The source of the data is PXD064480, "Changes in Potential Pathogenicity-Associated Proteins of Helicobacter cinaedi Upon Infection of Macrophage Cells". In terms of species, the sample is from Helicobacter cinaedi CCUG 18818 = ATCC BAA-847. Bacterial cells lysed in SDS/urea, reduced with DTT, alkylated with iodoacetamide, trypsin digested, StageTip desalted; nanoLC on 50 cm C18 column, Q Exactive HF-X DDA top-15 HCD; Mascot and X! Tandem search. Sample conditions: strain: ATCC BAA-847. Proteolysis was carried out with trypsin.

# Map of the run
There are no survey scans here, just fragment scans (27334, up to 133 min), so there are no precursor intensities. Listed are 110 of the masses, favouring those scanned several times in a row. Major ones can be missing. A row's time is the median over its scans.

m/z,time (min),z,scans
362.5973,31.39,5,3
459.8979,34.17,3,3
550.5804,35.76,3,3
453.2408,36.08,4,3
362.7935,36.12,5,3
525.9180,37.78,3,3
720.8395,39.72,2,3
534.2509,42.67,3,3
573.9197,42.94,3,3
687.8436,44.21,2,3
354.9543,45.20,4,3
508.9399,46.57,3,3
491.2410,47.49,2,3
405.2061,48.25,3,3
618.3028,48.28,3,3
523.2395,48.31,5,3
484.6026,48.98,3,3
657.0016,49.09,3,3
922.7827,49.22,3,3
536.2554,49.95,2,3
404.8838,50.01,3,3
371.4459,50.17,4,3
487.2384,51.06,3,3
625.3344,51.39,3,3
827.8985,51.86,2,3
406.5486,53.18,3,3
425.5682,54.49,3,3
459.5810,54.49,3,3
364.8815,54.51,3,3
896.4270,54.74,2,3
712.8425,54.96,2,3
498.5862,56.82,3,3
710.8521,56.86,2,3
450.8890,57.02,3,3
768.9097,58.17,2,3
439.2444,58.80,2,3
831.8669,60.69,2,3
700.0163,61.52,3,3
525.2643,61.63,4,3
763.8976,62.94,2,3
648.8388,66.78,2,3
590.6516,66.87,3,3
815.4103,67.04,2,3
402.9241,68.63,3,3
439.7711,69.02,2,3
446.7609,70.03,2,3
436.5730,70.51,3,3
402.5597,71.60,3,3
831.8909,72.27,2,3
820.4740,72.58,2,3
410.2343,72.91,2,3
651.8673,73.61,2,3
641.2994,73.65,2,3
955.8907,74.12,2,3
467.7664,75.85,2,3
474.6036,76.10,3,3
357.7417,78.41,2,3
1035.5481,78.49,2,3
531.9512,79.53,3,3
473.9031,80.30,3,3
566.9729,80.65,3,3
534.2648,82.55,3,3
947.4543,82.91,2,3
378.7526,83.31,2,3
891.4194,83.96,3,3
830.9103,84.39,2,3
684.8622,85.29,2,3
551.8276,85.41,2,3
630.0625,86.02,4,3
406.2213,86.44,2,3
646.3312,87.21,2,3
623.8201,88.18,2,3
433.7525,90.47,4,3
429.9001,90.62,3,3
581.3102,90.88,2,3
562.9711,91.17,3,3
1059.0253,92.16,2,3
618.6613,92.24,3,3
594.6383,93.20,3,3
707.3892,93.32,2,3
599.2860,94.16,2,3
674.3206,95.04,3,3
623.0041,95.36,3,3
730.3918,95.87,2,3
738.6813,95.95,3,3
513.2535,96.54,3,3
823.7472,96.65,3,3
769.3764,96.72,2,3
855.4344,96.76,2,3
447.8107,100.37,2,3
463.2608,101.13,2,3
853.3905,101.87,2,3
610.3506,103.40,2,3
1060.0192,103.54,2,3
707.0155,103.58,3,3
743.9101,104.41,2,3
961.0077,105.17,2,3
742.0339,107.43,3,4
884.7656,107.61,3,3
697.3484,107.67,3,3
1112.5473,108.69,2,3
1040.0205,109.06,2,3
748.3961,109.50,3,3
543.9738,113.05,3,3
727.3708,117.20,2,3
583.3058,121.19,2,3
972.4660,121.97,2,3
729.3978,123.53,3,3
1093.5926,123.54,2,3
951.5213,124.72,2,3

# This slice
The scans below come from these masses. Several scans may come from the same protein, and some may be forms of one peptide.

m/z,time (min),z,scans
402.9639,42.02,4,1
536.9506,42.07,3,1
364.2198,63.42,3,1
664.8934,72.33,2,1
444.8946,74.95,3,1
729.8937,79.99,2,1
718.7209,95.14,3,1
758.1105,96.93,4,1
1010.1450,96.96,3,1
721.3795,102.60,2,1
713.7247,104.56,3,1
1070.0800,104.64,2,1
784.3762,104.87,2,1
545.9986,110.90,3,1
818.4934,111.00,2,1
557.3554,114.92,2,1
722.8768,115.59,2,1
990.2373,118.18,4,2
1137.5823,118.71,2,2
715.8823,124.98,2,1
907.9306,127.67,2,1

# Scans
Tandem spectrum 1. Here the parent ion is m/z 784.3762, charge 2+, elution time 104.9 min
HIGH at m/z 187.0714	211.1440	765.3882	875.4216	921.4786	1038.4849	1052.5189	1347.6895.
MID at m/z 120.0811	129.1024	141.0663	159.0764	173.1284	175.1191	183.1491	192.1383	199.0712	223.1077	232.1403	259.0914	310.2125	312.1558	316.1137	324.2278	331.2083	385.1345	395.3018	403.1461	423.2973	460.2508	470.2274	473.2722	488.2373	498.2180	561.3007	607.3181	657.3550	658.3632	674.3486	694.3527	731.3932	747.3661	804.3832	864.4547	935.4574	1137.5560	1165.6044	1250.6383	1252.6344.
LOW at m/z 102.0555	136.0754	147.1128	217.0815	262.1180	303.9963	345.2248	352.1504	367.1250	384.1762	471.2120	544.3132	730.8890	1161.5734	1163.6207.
What each peak is:
y1 +R 175.12
y2 +G 232.14
y3 +V 331.21
y4 +E 460.25
y5 +F 607.32
y6 +S 694.35
y7 +A 765.39
y8 +V 864.45
y9 +G 921.48
y10 +M 1052.52
y11 +I 1165.60
y12 +S 1252.63
b2 +GE 187.07
b3 +E 316.11
b4 +S 403.15
b4-H2O 385.13
b5-H2O 498.22
a2 159.08
int. ES-H2O 199.07
int. ES 217.08
int. EE 259.09
immonium E 102.06
immonium F 120.08
Peptide call: GEESIMGVASFEVGR 99%

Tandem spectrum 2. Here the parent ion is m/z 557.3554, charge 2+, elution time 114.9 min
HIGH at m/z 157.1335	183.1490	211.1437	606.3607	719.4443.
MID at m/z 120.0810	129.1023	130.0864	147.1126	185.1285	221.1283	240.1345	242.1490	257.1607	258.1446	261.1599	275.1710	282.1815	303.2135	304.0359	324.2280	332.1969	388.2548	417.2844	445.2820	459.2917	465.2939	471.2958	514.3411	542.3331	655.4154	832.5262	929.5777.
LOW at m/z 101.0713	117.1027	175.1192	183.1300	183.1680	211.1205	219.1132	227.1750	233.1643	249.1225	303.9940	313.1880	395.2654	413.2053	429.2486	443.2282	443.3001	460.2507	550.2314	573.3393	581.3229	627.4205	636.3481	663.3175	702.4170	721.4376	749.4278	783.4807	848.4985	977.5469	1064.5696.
What each peak is:
y1 +K 147.11
y2 +Q 275.17
y3 +I 388.25
y4 +A 459.29
y5 +F 606.36
y6 +L 719.44
y7 +I 832.53
y8 +P 929.58
y8^2 465.29
b2 +AL 185.13
b3 +P 282.18
b4 +I 395.27
b6 +LF 655.42
y1-H2O 129.10
y1-NH3 130.09
y2-H2O 257.16
y2-NH3 258.14
y6-NH3 702.42
a2 157.13
a6 627.42
int. LP-CO 183.15
int. LP 211.14
int. FA 219.11
int. IL 227.18
int. LF-CO 233.16
int. IQ 242.15
int. LF 261.16
int. AIQ 313.19
int. LPI 324.23
int. LFA 332.20
int. ILFA 445.28
int. PILF 471.30
int. PILFA 542.33
immonium Q 101.07
immonium F 120.08
Peptide call: ALPILFAIQK 99%

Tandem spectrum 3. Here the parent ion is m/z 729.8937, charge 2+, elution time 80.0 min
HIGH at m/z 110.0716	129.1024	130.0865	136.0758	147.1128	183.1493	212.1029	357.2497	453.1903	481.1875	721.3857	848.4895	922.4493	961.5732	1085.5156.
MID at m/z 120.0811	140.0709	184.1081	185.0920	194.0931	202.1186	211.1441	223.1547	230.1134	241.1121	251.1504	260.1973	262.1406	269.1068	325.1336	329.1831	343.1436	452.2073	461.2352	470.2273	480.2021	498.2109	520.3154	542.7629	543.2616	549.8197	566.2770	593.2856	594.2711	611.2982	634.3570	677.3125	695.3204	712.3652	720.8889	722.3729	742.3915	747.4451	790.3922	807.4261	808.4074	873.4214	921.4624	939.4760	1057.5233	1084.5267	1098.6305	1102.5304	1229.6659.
What each peak is:
y1 +K 147.11
y2 +I 260.20
y3 +P 357.25
y4 +Y 520.32
y5 +N 634.36
y6 +L 747.45
y7 +T 848.49
y8 +L 961.57
y9 +H 1098.63
y9^2 549.82
y10 +M 1229.67
b2 +QT 230.11
b4 +MH 498.21
b5 +L 611.30
b8 +TLN 939.48
b9 +Y 1102.53
y1-H2O 129.10
y1-NH3 130.09
b2-H2O 212.10
b3-H2O 343.14
b4-H2O 480.20
b4-NH3 481.19
b5-H2O 593.29
b5-NH3 594.27
b6-NH3 695.32
b7-H2O 807.43
b7-NH3 808.41
b8-H2O 921.46
b8-NH3 922.45
b8-H2O^2 461.24
b9-H2O 1084.53
b9-NH3 1085.52
b9-H2O^2 542.76
b9-NH3^2 543.26
a2 202.12
precursor-H2O^2 720.89
precursor-NH3^2 721.39
int. PI-CO 183.15
int. PI 211.14
int. HL-CO 223.15
int. MH-CO 241.11
int. HL 251.15
int. MH 269.11
int. TLN 329.18
immonium H 110.07
immonium Y 136.08
Peptide call: QTMHLTLNYPIK 99%

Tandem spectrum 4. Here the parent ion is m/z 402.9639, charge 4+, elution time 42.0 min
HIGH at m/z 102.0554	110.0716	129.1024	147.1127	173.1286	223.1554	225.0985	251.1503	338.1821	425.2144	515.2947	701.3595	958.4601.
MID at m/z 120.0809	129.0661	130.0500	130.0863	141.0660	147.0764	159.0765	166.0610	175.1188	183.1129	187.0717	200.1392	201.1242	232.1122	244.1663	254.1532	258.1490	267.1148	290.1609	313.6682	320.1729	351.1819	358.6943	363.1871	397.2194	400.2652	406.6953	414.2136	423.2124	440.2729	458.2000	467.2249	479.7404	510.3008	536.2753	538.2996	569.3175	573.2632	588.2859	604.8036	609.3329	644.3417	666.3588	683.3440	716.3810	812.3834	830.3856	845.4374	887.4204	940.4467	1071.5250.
What each peak is:
y1 +K 147.11
y2 +P 244.17
y3 +R 400.27
y4 +D 515.29
y4^2 258.15
y5 +E 644.34
y6 +G 701.36
y6^2 351.18
y8 +GE 887.42
y9 +A 958.46
y9^2 479.74
y10^2 +I 536.28
y11^2 +H 604.80
b2 +LS 201.12
b5 +SIH 538.30
b13^2 683.34
y1-H2O 129.10
y1-NH3 130.09
y5-H2O^2 313.67
y7-H2O 812.38
y7-H2O^2 406.70
y9-H2O 940.45
b2-H2O 183.11
a2 173.13
a5 510.30
int. AG 129.07
int. GE-CO 159.08
int. GE 187.07
int. IH-CO 223.16
int. IH 251.15
int. SIH-H2O 320.17
int. SIH 338.18
int. SSIH 425.21
int. GEDR 458.20
immonium E 102.06
immonium H 110.07
Peptide call: LSSIHIAGEGEDRPK 99%

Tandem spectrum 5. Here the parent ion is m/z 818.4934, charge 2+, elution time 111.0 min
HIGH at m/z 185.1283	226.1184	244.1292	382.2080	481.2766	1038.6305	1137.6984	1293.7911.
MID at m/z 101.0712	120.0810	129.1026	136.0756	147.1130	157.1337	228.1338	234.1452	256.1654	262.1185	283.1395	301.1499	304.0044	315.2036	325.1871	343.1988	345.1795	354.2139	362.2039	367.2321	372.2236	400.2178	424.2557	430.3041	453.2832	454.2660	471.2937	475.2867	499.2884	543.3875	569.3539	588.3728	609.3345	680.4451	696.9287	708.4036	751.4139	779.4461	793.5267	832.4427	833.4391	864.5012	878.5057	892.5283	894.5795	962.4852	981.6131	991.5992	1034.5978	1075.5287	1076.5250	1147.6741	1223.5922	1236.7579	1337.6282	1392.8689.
What each peak is:
y1 +K 147.11
y4 +GLI 430.30
y5 +L 543.39
y6 +H 680.45
y7 +L 793.53
y8 +T 894.58
y9 +S 981.61
y10 +G 1038.63
y11 +V 1137.70
y11^2 569.35
y12 +V 1236.76
y13 +G 1293.79
y14 +V 1392.87
y14^2 696.93
b3 +GSV 244.13
b4 +V 343.20
b5 +G 400.22
b6 +V 499.29
y1-H2O 129.10
b3-H2O 226.12
b4-H2O 325.19
b5-H2O 382.21
b6-H2O 481.28
a4 315.20
a5 372.22
a6 471.29
int. VVG 256.17
int. VGST 345.18
Peptide call: GSVVGVVGSTLHLGLIK 99%
Looks chimeric with: LALNFNEEDLLQSK (2+), giving b2 185.13, y2 234.15, y3 362.20, y4 475.29, y5 588.37, y7 832.44, y9 1075.53

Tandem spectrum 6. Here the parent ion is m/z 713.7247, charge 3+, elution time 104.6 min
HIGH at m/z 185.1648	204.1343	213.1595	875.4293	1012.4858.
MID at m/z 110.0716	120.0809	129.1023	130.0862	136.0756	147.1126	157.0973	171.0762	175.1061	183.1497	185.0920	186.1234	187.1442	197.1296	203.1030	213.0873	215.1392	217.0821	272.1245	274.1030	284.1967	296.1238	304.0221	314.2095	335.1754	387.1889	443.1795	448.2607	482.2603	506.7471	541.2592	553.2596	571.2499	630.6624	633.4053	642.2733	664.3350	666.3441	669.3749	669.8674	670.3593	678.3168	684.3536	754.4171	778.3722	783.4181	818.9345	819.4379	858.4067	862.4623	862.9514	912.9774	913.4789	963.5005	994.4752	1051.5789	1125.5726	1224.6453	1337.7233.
What each peak is:
y1 +K 147.11
y2 +G 204.13
y3 +M 335.18
y4 +L 448.26
y6 +SE 664.34
y7 +N 778.37
y8 +P 875.43
y9 +H 1012.49
y9^2 506.75
y10 +L 1125.57
y11 +V 1224.65
y12 +L 1337.72
y12^2 669.37
y14^2 +GL 754.42
y15^2 +E 818.93
y16^2 +S 862.46
y17^2 +T 912.98
y18^2 +T 963.50
b2 +VL 213.16
b3 +T 314.21
y1-H2O 129.10
y1-NH3 130.09
y2-H2O 186.12
y8-NH3 858.41
y9-H2O 994.48
b8-H2O 783.42
a2 185.16
int. TT-CO 175.11
int. TT-H2O 185.09
int. LT-CO 187.14
int. LT-H2O 197.13
int. TT 203.10
int. LT 215.14
int. SE 217.08
int. SEG 274.10
int. GLL 284.20
int. SEGL 387.19
int. PNSEL 541.26
immonium H 110.07
y15^2+i 819.44
y17^2+i 913.48
Peptide call: VLTTSEGLLVLHPNSELMGK picked at isotope +1 99%

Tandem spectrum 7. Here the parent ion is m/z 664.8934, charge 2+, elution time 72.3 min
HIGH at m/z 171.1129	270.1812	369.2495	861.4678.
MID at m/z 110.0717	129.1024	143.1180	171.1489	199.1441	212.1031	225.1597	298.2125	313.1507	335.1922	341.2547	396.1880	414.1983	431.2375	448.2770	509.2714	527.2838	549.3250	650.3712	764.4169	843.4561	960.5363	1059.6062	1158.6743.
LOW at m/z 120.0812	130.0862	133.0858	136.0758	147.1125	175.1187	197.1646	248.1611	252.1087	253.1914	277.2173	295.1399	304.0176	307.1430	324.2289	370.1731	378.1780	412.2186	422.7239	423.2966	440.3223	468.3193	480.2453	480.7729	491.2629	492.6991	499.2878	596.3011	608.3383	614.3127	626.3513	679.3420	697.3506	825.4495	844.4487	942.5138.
What each peak is:
y1 +K 147.11
y2 +T 248.16
y3 +S 335.19
y4 +I 448.28
y5 +T 549.33
y6 +T 650.37
y7 +N 764.42
y8 +P 861.47
y8^2 431.24
y9 +V 960.54
y9^2 480.77
y10 +V 1059.61
y11 +V 1158.67
b2 +AV 171.11
b3 +V 270.18
b4 +V 369.25
b5 +V 468.32
y1-H2O 129.10
y1-NH3 130.09
y8-H2O 843.46
y8-NH3 844.45
y8-NH3^2 422.72
a2 143.12
a4 341.25
a5 440.32
int. VV-CO 171.15
int. VV 199.14
int. PN 212.10
int. PNT-H2O 295.14
int. VVV 298.21
int. PNT 313.15
int. VPNT 412.22
int. PNTT 414.20
int. PNTTI 527.28
int. PNTTIS 614.31
Peptide call: AVVVVPNTTISTK 99%

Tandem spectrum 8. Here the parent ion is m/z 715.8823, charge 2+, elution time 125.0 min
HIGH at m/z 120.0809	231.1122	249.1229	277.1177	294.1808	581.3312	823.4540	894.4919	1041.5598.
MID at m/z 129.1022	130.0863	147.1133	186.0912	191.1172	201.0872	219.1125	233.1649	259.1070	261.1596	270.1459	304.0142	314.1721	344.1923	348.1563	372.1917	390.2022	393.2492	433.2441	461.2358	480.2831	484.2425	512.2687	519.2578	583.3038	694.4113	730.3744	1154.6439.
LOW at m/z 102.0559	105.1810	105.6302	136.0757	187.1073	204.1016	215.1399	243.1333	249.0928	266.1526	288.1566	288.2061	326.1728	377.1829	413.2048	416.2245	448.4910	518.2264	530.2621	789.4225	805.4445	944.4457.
What each peak is:
y1 +K 147.11
y2 +F 294.18
y3 +V 393.25
y4 +S 480.28
y5 +T 581.33
y6 +I 694.41
y7 +E 823.45
y8 +A 894.49
y9 +F 1041.56
y10 +L 1154.64
b2 +EF 277.12
b3 +L 390.20
y1-H2O 129.10
y1-NH3 130.09
y7-H2O 805.44
b2-H2O 259.11
b3-H2O 372.19
b4-H2O 519.26
a1 102.06
a2 249.12
int. SV 187.11
int. FA-CO 191.12
int. AE 201.09
int. IT 215.14
int. FA 219.11
int. FL-CO 233.16
int. EI 243.13
int. FL 261.16
int. TSV-H2O 270.15
int. TSV 288.16
int. AEI 314.17
int. FAE 348.16
int. LFAE 461.24
immonium F 120.08
Peptide call: EFLFAEITSVFK 99%

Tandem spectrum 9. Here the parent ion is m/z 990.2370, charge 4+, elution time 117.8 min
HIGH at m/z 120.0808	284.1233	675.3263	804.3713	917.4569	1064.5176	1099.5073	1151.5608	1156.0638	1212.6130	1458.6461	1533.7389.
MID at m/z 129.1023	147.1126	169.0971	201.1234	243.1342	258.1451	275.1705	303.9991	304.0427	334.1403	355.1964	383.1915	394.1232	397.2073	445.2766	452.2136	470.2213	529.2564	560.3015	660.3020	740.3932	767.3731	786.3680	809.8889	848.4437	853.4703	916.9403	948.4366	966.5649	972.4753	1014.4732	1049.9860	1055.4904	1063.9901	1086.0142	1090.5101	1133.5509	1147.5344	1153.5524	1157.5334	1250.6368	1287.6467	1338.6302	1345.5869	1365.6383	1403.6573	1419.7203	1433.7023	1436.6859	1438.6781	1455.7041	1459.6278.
What each peak is:
y1 +K 147.11
y2 +Q 275.17
y4 +GL 445.28
y5 +D 560.30
y6 +D 675.33
y7 +E 804.37
y8 +L 917.46
y9 +F 1064.52
y10 +S 1151.56
y11 +V 1250.64
y12 +D 1365.64
y13 +A 1436.69
y14 +P 1533.74
y14^2 767.37
b2 +LS 201.12
b6 529.26
b7 +M 660.30
b14 1458.65
b20^2 1014.47
b21^2 +V 1063.99
b22^2 +A 1099.51
b23^2 +I 1156.06
y1-H2O 129.10
y2-NH3 258.15
y7-H2O 786.37
y10-H2O 1133.55
b18-H2O^2 948.44
b21-NH3^2 1055.49
b22-H2O^2 1090.51
b23-NH3^2 1147.53
b26-H2O^2 1287.65
b29-NH3^2 1438.68
int. PA 169.10
int. LE 243.13
int. PAD 284.12
int. PKE 355.20
int. PADV 383.19
int. LPAD 397.21
int. PADVS 470.22
immonium F 120.08
Peptide call: LSN[Deamidated]GGVMIFGHDDNPKETGGVAILPADVSFLEDDGLQK picked at isotope +1 90%

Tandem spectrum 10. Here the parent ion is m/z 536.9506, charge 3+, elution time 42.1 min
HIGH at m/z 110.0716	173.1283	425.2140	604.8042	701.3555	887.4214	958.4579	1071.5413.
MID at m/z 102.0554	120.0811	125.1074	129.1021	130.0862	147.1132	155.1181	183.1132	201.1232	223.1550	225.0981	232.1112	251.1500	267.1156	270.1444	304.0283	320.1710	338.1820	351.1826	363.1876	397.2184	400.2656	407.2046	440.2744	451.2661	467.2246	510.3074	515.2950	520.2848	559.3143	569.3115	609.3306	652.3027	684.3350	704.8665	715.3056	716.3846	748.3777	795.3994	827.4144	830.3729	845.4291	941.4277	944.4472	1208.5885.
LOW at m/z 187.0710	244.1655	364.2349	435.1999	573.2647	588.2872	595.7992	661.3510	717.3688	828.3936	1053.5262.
Same neutral mass as scan 4, in a different charge state and at about the same time. The peaks in common include scan 4's y2, y3, y4, y6, y6^2, y8, y9 and y11^2.
What each peak is:
y1 +K 147.11
y2 +P 244.17
y3 +R 400.27
y4 +D 515.30
y6 +GE 701.36
y6^2 351.18
y8 +GE 887.42
y9 +A 958.46
y10 +I 1071.54
y11^2 +H 604.80
y12^2 +I 661.35
y13^2 +S 704.87
y14^2 +S 748.38
b2 +LS 201.12
y1-H2O 129.10
y1-NH3 130.09
y6-NH3 684.34
y9-NH3 941.43
y10-H2O 1053.53
y11-H2O^2 595.80
b2-H2O 183.11
b3-H2O 270.14
b5-H2O 520.28
a2 173.13
int. GE 187.07
int. IH-CO 223.16
int. IH 251.15
int. SIH-H2O 320.17
int. SIH 338.18
int. IHI 364.23
int. SSIH 425.21
int. SIHI 451.27
immonium E 102.06
immonium H 110.07
Peptide call: LSSIHIAGEGEDRPK 99%

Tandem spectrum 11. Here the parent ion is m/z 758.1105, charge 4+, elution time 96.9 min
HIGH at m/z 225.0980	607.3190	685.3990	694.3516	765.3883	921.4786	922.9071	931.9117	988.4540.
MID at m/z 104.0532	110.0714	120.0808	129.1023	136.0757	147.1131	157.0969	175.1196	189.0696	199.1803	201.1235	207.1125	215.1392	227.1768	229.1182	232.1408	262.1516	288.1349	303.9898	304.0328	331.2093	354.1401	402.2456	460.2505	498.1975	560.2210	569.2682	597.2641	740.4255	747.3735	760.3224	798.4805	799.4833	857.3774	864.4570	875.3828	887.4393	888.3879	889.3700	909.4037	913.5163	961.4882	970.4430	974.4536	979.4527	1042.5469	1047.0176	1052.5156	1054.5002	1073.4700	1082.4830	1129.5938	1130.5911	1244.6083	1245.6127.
What each peak is:
y1 +R 175.12
y2 +G 232.14
y3 +V 331.21
y4 +E 460.25
y5 +F 607.32
y6 +S 694.35
y7 +A 765.39
y8 +V 864.46
y9 +G 921.48
y10 +M 1052.52
b2 +SH 225.10
b3 +E 354.14
b5 +SG 498.20
b6 +V 597.26
b7 +Y 760.32
b8 +E 889.37
b16^2 888.39
b17^2 +S 931.91
b20^2 +IMG 1082.48
y7-H2O 747.37
b17-H2O^2 922.91
b18-H2O^2 979.45
b20-H2O^2 1073.47
a6 569.27
int. GV-CO 129.10
int. GV 157.10
int. MG 189.07
int. VT 201.12
int. EV 229.12
int. MGV 288.13
immonium M 104.05
immonium H 110.07
immonium F 120.08
immonium Y 136.08
Peptide call: SHESGVYEVTNTRGEESIMGVASFEVGR picked at isotope +2 99%

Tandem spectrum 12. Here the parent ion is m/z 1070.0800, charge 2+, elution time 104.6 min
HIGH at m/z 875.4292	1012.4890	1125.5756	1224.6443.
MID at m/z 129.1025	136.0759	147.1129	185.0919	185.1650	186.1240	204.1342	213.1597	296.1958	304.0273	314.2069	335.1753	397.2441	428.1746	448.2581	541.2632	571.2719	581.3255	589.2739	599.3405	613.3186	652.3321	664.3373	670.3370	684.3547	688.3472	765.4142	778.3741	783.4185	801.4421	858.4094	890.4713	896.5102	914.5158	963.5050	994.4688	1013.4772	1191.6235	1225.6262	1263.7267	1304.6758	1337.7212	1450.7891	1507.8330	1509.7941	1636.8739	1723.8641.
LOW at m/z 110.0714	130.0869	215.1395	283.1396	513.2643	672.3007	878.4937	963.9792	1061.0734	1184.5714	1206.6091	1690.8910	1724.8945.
What each peak is:
y1 +K 147.11
y2 +G 204.13
y3 +M 335.18
y4 +L 448.26
y6 +SE 664.34
y7 +N 778.37
y8 +P 875.43
y9 +H 1012.49
y10 +L 1125.58
y11 +V 1224.64
y12 +L 1337.72
y13 +L 1450.79
y14 +G 1507.83
y15 +E 1636.87
y18^2 +TTS 963.51
b2 +VL 213.16
b3 +T 314.21
b7 688.35
b8 +L 801.44
b9 +L 914.52
b12 +VLH 1263.73
b16 1690.89
y1-H2O 129.10
y1-NH3 130.09
y2-H2O 186.12
y8-NH3 858.41
y9-H2O 994.47
b3-H2O 296.20
b4-H2O 397.24
b6-H2O 613.32
b7-H2O 670.34
b8-H2O 783.42
b9-H2O 896.51
a2 185.17
precursor-NH3^2 1061.07
int. LT 215.14
int. PNSE 428.17
int. PNSEL 541.26
int. PNSELM 672.30
immonium H 110.07
Peptide call: VLTTSEGLLVLHPNSELMGK picked at isotope +1 99%

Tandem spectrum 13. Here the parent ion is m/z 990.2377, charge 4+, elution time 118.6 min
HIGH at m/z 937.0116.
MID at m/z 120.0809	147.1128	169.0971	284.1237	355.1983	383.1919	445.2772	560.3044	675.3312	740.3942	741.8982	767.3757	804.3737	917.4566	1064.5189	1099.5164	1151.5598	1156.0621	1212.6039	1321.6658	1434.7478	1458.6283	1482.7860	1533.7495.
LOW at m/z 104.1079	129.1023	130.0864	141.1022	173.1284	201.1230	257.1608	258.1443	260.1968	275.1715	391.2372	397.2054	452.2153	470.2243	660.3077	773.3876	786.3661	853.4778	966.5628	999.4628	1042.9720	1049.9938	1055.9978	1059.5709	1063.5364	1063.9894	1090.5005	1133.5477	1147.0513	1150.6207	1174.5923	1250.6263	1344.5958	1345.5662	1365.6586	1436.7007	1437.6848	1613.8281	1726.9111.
What each peak is:
y1 +K 147.11
y2 +Q 275.17
y4 +GL 445.28
y5 +D 560.30
y6 +D 675.33
y7 +E 804.37
y8 +L 917.46
y9 +F 1064.52
y10 +S 1151.56
y11 +V 1250.63
y12 +D 1365.66
y13 +A 1436.70
y14 +P 1533.75
y14^2 767.38
b2 +LS 201.12
b7 660.31
b8 +I 773.39
b13 1344.60
b14 +N 1458.63
b21^2 1063.99
b22^2 +A 1099.52
b23^2 +I 1156.06
b24^2 +L 1212.60
y1-H2O 129.10
y1-NH3 130.09
y2-H2O 257.16
y2-NH3 258.14
y7-H2O 786.37
y10-H2O 1133.55
b22-H2O^2 1090.50
b23-H2O^2 1147.05
a2 173.13
int. PA-CO 141.10
int. PA 169.10
int. PAD 284.12
int. PKE 355.20
int. PADV 383.19
int. LPAD 397.21
int. PADVS 470.22
immonium F 120.08
Peptide call: LSN[Deamidated]GGVMIFGHDDNPKETGGVAILPADVSFLEDDGLQK picked at isotope +1 90%

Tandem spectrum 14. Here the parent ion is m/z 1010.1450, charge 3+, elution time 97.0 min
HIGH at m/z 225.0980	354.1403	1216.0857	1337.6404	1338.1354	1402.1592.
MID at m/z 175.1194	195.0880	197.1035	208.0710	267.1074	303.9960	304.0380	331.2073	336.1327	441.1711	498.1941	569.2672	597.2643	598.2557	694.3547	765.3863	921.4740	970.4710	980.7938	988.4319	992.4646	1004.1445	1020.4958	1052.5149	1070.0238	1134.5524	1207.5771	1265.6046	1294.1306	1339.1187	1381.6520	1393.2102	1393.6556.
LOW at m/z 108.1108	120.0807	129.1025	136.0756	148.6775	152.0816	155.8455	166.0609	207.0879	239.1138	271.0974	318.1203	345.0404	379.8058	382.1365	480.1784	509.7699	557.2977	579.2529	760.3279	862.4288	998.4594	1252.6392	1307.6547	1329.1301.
What each peak is:
y1 +R 175.12
y3 +VG 331.21
y6 +SFE 694.35
y7 +A 765.39
y9 +GV 921.47
y10 +M 1052.51
y12 +SI 1252.64
y13 +E 1381.65
y16^2 +RGE 862.43
y19^2 +TNT 1020.50
y20^2 +V 1070.02
y21^2 +E 1134.55
y22^2 +Y 1216.09
y23^2 +V 1265.60
y24^2 +G 1294.13
y25^2 +S 1337.64
y26^2 +E 1402.16
y27^3 +H 980.79
b2 +SH 225.10
b3 +E 354.14
b4 +S 441.17
b5 +G 498.19
b6 +V 597.26
b7 +Y 760.33
b9 +EV 988.43
y22-NH3^2 1207.58
y25-NH3^2 1329.13
y26-NH3^2 1393.66
b2-H2O 207.09
b3-H2O 336.13
b5-H2O 480.18
b6-H2O 579.25
a2 197.10
a6 569.27
precursor-NH3^3 1004.14
int. HE-CO 239.11
int. HE 267.11
immonium F 120.08
immonium Y 136.08
y25^2+i 1338.14
Peptide call: SHESGVYEVTNTRGEESIMGVASFEVGR picked at isotope +1 99%

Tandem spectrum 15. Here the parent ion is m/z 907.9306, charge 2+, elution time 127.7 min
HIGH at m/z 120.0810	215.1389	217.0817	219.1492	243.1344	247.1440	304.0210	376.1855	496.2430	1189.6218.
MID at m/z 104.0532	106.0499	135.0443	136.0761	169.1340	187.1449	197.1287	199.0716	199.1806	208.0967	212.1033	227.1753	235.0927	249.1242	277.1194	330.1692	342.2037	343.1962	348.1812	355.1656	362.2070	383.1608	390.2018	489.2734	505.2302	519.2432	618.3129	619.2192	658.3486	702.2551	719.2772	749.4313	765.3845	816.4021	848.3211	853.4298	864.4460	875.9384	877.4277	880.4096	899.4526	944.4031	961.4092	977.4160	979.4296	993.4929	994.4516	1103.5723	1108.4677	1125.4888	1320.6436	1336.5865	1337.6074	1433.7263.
What each peak is:
y1 +S 106.05
y2 +E 235.09
y3 +L 348.18
b2 +VF 247.14
b3 +E 376.19
b4 +L 489.27
b5 +E 618.31
b6 +F 765.38
b7 +D 880.41
b8 +N 994.45
b9 +M 1125.49
y2-H2O 217.08
y3-H2O 330.17
b8-NH3 977.42
b9-NH3 1108.47
b12-H2O 1336.59
a2 219.15
int. GATL 343.20
int. FEL 390.20
int. LEFD 505.23
int. FELE 519.24
immonium M 104.05
immonium F 120.08
Peptide call: VFELEFDNMGATLLES 99%

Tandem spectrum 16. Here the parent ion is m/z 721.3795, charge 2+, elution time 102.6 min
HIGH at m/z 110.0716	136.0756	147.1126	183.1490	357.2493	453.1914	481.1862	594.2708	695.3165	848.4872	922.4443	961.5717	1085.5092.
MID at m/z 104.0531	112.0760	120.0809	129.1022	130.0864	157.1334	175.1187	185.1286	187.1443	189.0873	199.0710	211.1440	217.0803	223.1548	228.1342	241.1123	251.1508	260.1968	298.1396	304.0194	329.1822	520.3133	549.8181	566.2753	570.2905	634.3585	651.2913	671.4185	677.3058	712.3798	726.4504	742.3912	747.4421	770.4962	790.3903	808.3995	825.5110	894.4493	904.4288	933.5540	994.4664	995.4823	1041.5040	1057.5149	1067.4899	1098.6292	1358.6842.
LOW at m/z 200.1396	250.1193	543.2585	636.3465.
Relative to scan 3, this peptide measures about 17.03 Da lighter. The peaks in common include that scan's y3, y4, y5, y6, y7, y8, y9 and y9^2. Shifted by that mass: scan 3's b4 to 481.19, b5 to 594.27, b8 to 922.44, b9 to 1085.51.
What each peak is:
y1 +K 147.11
y2 +I 260.20
y3 +P 357.25
y4 +Y 520.31
y5 +N 634.36
y6 +L 747.44
y7 +T 848.49
y8 +L 961.57
y9 +H 1098.63
y9^2 549.82
b4 481.19
b5 +L 594.27
b6 +T 695.32
b7 +L 808.40
b8 +N 922.44
b9 +Y 1085.51
b9^2 543.26
y1-H2O 129.10
y1-NH3 130.09
b6-H2O 677.31
b7-H2O 790.39
b8-H2O 904.43
b9-H2O 1067.49
a4 453.19
a5 566.28
a8 894.45
a9 1057.51
precursor-H2O^2 712.38
int. PI-CO 183.15
int. LN-CO 200.14
int. PI 211.14
int. HL-CO 223.15
int. LN 228.13
int. HL 251.15
int. TLN 329.18
immonium M 104.05
immonium H 110.07
immonium Y 136.08
Peptide call: [Gln->pyro-Glu]-QTMHLTLNYPIK 99%

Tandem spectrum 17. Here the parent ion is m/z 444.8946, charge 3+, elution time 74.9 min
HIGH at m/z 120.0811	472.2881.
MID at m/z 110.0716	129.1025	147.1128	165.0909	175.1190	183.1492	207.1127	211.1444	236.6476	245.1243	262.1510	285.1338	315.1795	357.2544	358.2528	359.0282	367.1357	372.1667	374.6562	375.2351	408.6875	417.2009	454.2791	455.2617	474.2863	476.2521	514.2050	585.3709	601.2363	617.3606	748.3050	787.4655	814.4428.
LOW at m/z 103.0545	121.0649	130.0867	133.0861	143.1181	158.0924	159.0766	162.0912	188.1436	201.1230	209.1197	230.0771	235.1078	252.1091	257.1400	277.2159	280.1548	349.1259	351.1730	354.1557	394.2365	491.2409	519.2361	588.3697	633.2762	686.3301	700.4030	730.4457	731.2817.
What each peak is:
y1 +R 175.12
y2 +S 262.15
y3 +I 375.24
y4 +P 472.29
y4^2 236.65
y5 +I 585.37
y6 +D 700.40
y7 +N 814.44
y8^2 +H 476.25
b2 +FS 235.11
b4 +FH 519.24
b5 +N 633.28
b6 +D 748.31
b6^2 374.66
y1-NH3 158.09
y2-NH3 245.12
y4-H2O 454.28
y4-NH3 455.26
b6-NH3 731.28
a2 207.11
a4 491.24
int. IP-CO 183.15
int. IS 201.12
int. IP 211.14
int. ND 230.08
int. HN 252.11
int. FH-CO 257.14
int. FH 285.13
int. SFH-H2O 354.16
int. HND 367.14
int. SFH 372.17
int. FHND 514.21
immonium H 110.07
immonium F 120.08
Peptide call: FSFHNDIPISR 99%

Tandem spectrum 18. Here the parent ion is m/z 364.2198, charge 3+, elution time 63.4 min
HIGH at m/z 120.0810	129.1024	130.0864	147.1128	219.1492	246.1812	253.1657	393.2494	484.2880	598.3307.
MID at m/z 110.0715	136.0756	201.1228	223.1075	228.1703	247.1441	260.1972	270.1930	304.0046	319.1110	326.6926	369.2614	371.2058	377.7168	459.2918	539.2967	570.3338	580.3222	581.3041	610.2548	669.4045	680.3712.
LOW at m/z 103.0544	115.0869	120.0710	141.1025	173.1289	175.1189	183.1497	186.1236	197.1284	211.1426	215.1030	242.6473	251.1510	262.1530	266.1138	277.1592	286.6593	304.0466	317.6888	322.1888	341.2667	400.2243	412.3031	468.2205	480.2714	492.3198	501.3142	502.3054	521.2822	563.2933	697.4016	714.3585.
What each peak is:
y1 +K 147.11
y2 +V 246.18
y3 +F 393.25
y3^2 197.13
y4 +V 492.32
b2 +LR 270.19
b3 +V 369.26
b4 +D 484.29
b4^2 242.65
b5 +N 598.33
b6 +V 697.40
y1-H2O 129.10
y1-NH3 130.09
y2-H2O 228.17
y8-NH3^2 480.27
b2-NH3 253.17
b5-H2O 580.32
b5-NH3 581.30
b6-NH3 680.37
a3 341.27
a5 570.33
a6 669.40
int. VD 215.10
int. VF-CO 219.15
int. VF 247.14
int. RVD 371.21
immonium F 120.08
Peptide call: LRVDNVFVK picked at isotope +1 99%

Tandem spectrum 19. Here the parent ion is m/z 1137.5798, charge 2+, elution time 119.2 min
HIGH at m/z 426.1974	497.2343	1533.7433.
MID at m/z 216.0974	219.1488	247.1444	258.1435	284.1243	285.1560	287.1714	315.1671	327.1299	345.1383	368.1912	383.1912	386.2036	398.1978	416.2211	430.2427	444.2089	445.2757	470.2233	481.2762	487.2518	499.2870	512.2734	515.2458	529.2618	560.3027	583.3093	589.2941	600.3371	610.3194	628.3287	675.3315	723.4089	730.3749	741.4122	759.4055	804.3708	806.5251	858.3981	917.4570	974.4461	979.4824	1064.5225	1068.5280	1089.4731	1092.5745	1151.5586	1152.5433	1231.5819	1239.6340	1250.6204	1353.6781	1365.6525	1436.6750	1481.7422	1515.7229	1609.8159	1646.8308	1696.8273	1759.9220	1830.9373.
What each peak is:
y4 445.28
y5 +D 560.30
y6 +D 675.33
y7 +E 804.37
y8 +L 917.46
y9 +F 1064.52
y10 +S 1151.56
y11 +V 1250.62
y12 +D 1365.65
y13 +A 1436.68
y14 +P 1533.74
y15 +L 1646.83
y16 +I 1759.92
y17 +A 1830.94
b4 345.14
b5 +V 444.21
b6 +A 515.25
b7 +I 628.33
b8 +L 741.41
y2-NH3 258.14
y14-H2O 1515.72
b4-H2O 327.13
b5-H2O 426.20
b6-H2O 497.23
b7-H2O 610.32
b8-H2O 723.41
b17-H2O 1696.83
a6 487.25
a7 600.34
int. TGG 216.10
int. PAD 284.12
int. GGVA 285.16
int. TGGV 315.17
int. PADV 383.19
int. PADVS 470.22
Peptide call: ETGGVAILPADVSFLEDDGLQK 99%

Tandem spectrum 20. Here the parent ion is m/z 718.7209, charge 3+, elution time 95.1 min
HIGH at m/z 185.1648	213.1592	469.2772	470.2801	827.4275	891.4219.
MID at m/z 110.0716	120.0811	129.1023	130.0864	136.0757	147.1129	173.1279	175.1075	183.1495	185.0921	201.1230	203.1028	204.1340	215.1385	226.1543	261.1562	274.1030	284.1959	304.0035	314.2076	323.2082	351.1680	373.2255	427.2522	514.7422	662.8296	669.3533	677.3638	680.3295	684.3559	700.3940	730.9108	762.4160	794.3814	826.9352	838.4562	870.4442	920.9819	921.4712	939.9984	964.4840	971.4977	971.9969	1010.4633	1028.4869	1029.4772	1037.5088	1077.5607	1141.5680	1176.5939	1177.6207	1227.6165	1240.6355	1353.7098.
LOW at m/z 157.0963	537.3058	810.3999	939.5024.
What each peak is:
y1 +K 147.11
y2 +G 204.13
y3 +M[Oxidation] 351.17
y6 +SEL 680.33
y7 +N 794.38
y8 +P 891.42
y9 +H 1028.49
y9^2 514.74
y10 +L 1141.57
y11 +V 1240.64
y12 +L 1353.71
y12^2 677.36
y14^2 +GL 762.42
y15^2 +E 826.94
y16^2 +S 870.44
y17^2 +T 920.98
y18^2 +T 971.50
b2 +VL 213.16
b3 +T 314.21
y1-H2O 129.10
y1-NH3 130.09
y8-CH4SO 827.43
y9-CH4SO 964.48
y9-H2O 1010.46
y16-CH4SO^2 838.46
y18-CH4SO^2 939.50
a2 185.16
int. TT-CO 175.11
int. TT-H2O 185.09
int. TT 203.10
int. LT 215.14
int. SEG 274.10
int. GLL 284.20
immonium H 110.07
y18-CH4SO^2+i 940.00
y18^2+i 972.00
Peptide call: VLTTSEGLLVLHPNSELM[Oxidation]GK 99%

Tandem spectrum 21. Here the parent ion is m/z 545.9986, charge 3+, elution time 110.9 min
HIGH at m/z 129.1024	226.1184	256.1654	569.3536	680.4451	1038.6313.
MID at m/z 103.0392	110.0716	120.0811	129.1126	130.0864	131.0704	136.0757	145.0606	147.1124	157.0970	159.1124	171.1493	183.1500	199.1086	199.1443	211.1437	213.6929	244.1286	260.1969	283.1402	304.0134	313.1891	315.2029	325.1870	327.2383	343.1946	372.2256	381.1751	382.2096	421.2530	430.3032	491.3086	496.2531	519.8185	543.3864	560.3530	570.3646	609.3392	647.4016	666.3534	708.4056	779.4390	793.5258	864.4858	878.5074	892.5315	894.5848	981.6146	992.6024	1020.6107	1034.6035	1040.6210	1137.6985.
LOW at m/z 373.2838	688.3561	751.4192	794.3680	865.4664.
The same neutral mass as scan 5, in a different charge state and at about the same time. Recurring here: scan 5's y5, y6, y7, y8, y9, y10, y11 and y11^2.
What each peak is:
y1 +K 147.11
y2 +I 260.20
y3 +L 373.28
y4 +G 430.30
y5 +L 543.39
y6 +H 680.45
y7 +L 793.53
y8 +T 894.58
y9 +S 981.61
y9^2 491.31
y10 +G 1038.63
y10^2 519.82
y11 +V 1137.70
y11^2 569.35
y13^2 +GV 647.40
b2 +GS 145.06
b3 +V 244.13
b4 +V 343.19
y1-H2O 129.10
y1-NH3 130.09
y10-H2O 1020.61
y11-H2O^2 560.35
b3-H2O 226.12
b4-H2O 325.19
b5-H2O 382.21
a4 315.20
int. VG 157.10
int. VV-CO 171.15
int. VV 199.14
int. VVG 256.17
int. GVVG 313.19
int. LHLG 421.25
immonium H 110.07
Peptide call: GSVVGVVGSTLHLGLIK 99%

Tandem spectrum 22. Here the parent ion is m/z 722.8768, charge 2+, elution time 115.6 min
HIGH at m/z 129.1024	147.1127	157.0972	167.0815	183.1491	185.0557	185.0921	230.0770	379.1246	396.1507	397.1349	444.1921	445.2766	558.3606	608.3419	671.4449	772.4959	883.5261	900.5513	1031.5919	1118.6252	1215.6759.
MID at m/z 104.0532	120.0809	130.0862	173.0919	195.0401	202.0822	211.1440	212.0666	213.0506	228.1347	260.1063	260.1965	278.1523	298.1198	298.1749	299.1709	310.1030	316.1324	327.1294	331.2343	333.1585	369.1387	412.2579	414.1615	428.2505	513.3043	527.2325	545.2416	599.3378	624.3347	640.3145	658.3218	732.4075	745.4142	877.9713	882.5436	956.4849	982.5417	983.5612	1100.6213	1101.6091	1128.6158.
What each peak is:
y1 +K 147.11
y2 +L 260.20
y3 +A 331.23
y4 +N 445.28
y5 +I 558.36
y6 +I 671.44
y7 +T 772.50
y8 +Q 900.55
y9 +M 1031.59
y10 +S 1118.63
y11 +P 1215.68
y11^2 608.34
b2 +DN 230.08
b3 +P 327.13
b4 +S 414.16
y1-H2O 129.10
y1-NH3 130.09
y4-NH3 428.25
y8-H2O 882.54
y8-NH3 883.53
y10-H2O 1100.62
y11-H2O^2 599.34
b2-H2O 212.07
b2-NH3 213.05
b3-NH3 310.10
b4-H2O 396.15
b4-NH3 397.13
a2 202.08
int. PS-CO 157.10
int. PS-H2O 167.08
int. PS 185.09
int. IN 228.13
int. MQ 260.11
int. PSM-H2O 298.12
int. INA 299.17
int. PSM 316.13
int. IINA 412.26
int. PSMQ 444.19
int. PSMQT 545.24
int. PSMQTI 658.32
immonium M 104.05
Peptide call: DNPSMQTIINALK 99%

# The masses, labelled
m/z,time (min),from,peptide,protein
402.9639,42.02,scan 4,LSSIHIAGEGEDRPK,thrB
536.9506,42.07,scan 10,LSSIHIAGEGEDRPK,thrB
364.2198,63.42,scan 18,LRVDNVFVK picked at isotope +1,thrB
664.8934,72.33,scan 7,AVVVVPNTTISTK,thrB
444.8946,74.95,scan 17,FSFHNDIPISR,thrB
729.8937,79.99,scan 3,QTMHLTLNYPIK,Methyl-accepting chemotaxis protein (A0AAI8MMY0)
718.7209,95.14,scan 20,VLTTSEGLLVLHPNSELM[Oxidation]GK,Methyl-accepting chemotaxis protein (A0AAI8MMY0)
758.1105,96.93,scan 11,SHESGVYEVTNTRGEESIMGVASFEVGR picked at isotope +2,Methyl-accepting chemotaxis protein (A0AAI8MMY0)
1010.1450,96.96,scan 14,SHESGVYEVTNTRGEESIMGVASFEVGR picked at isotope +1,Methyl-accepting chemotaxis protein (A0AAI8MMY0)
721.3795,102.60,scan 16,[Gln->pyro-Glu]-QTMHLTLNYPIK,Methyl-accepting chemotaxis protein (A0AAI8MMY0)
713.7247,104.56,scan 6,VLTTSEGLLVLHPNSELMGK picked at isotope +1,Methyl-accepting chemotaxis protein (A0AAI8MMY0)
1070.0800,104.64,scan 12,VLTTSEGLLVLHPNSELMGK picked at isotope +1,Methyl-accepting chemotaxis protein (A0AAI8MMY0)
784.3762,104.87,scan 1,GEESIMGVASFEVGR,Methyl-accepting chemotaxis protein (A0AAI8MMY0)
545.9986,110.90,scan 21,GSVVGVVGSTLHLGLIK,Methyl-accepting chemotaxis protein (A0AAI8MMY0)
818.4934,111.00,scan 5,GSVVGVVGSTLHLGLIK,Methyl-accepting chemotaxis protein (A0AAI8MMY0)
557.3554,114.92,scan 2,ALPILFAIQK,thrB
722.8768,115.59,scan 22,DNPSMQTIINALK,Methyl-accepting chemotaxis protein (A0AAI8MMY0)
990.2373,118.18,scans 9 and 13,LSN[Deamidated]GGVMIFGHDDNPKETGGVAILPADVSFLEDDGLQK picked at isotope +1,Methyl-accepting chemotaxis protein (A0AAI8MMY0)
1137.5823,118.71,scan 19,ETGGVAILPADVSFLEDDGLQK,Methyl-accepting chemotaxis protein (A0AAI8MMY0)
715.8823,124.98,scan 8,EFLFAEITSVFK,Methyl-accepting chemotaxis protein (A0AAI8MMY0)
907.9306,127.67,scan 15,VFELEFDNMGATLLES,thrB

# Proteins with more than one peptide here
- Scans 1, 3, 5, 6, 8, 9, 11, 12, 13, 14, 16, 19, 20, 21 and 22: 9 peptides of Methyl-accepting chemotaxis protein (HCBAA847_0953, A0AAI8MMY0). These scans cover residues 125-162, 183-194, 198-226, 231-250 and 258-298 of its 427 residues.
- Scans 2, 4, 7, 10, 15, 17 and 18: 6 peptides of Homoserine kinase (thrB, A0AAI8MLB2). These scans cover residues 36-59, 77-87, 179-191, 244-253 and 297-312 of its 312 residues.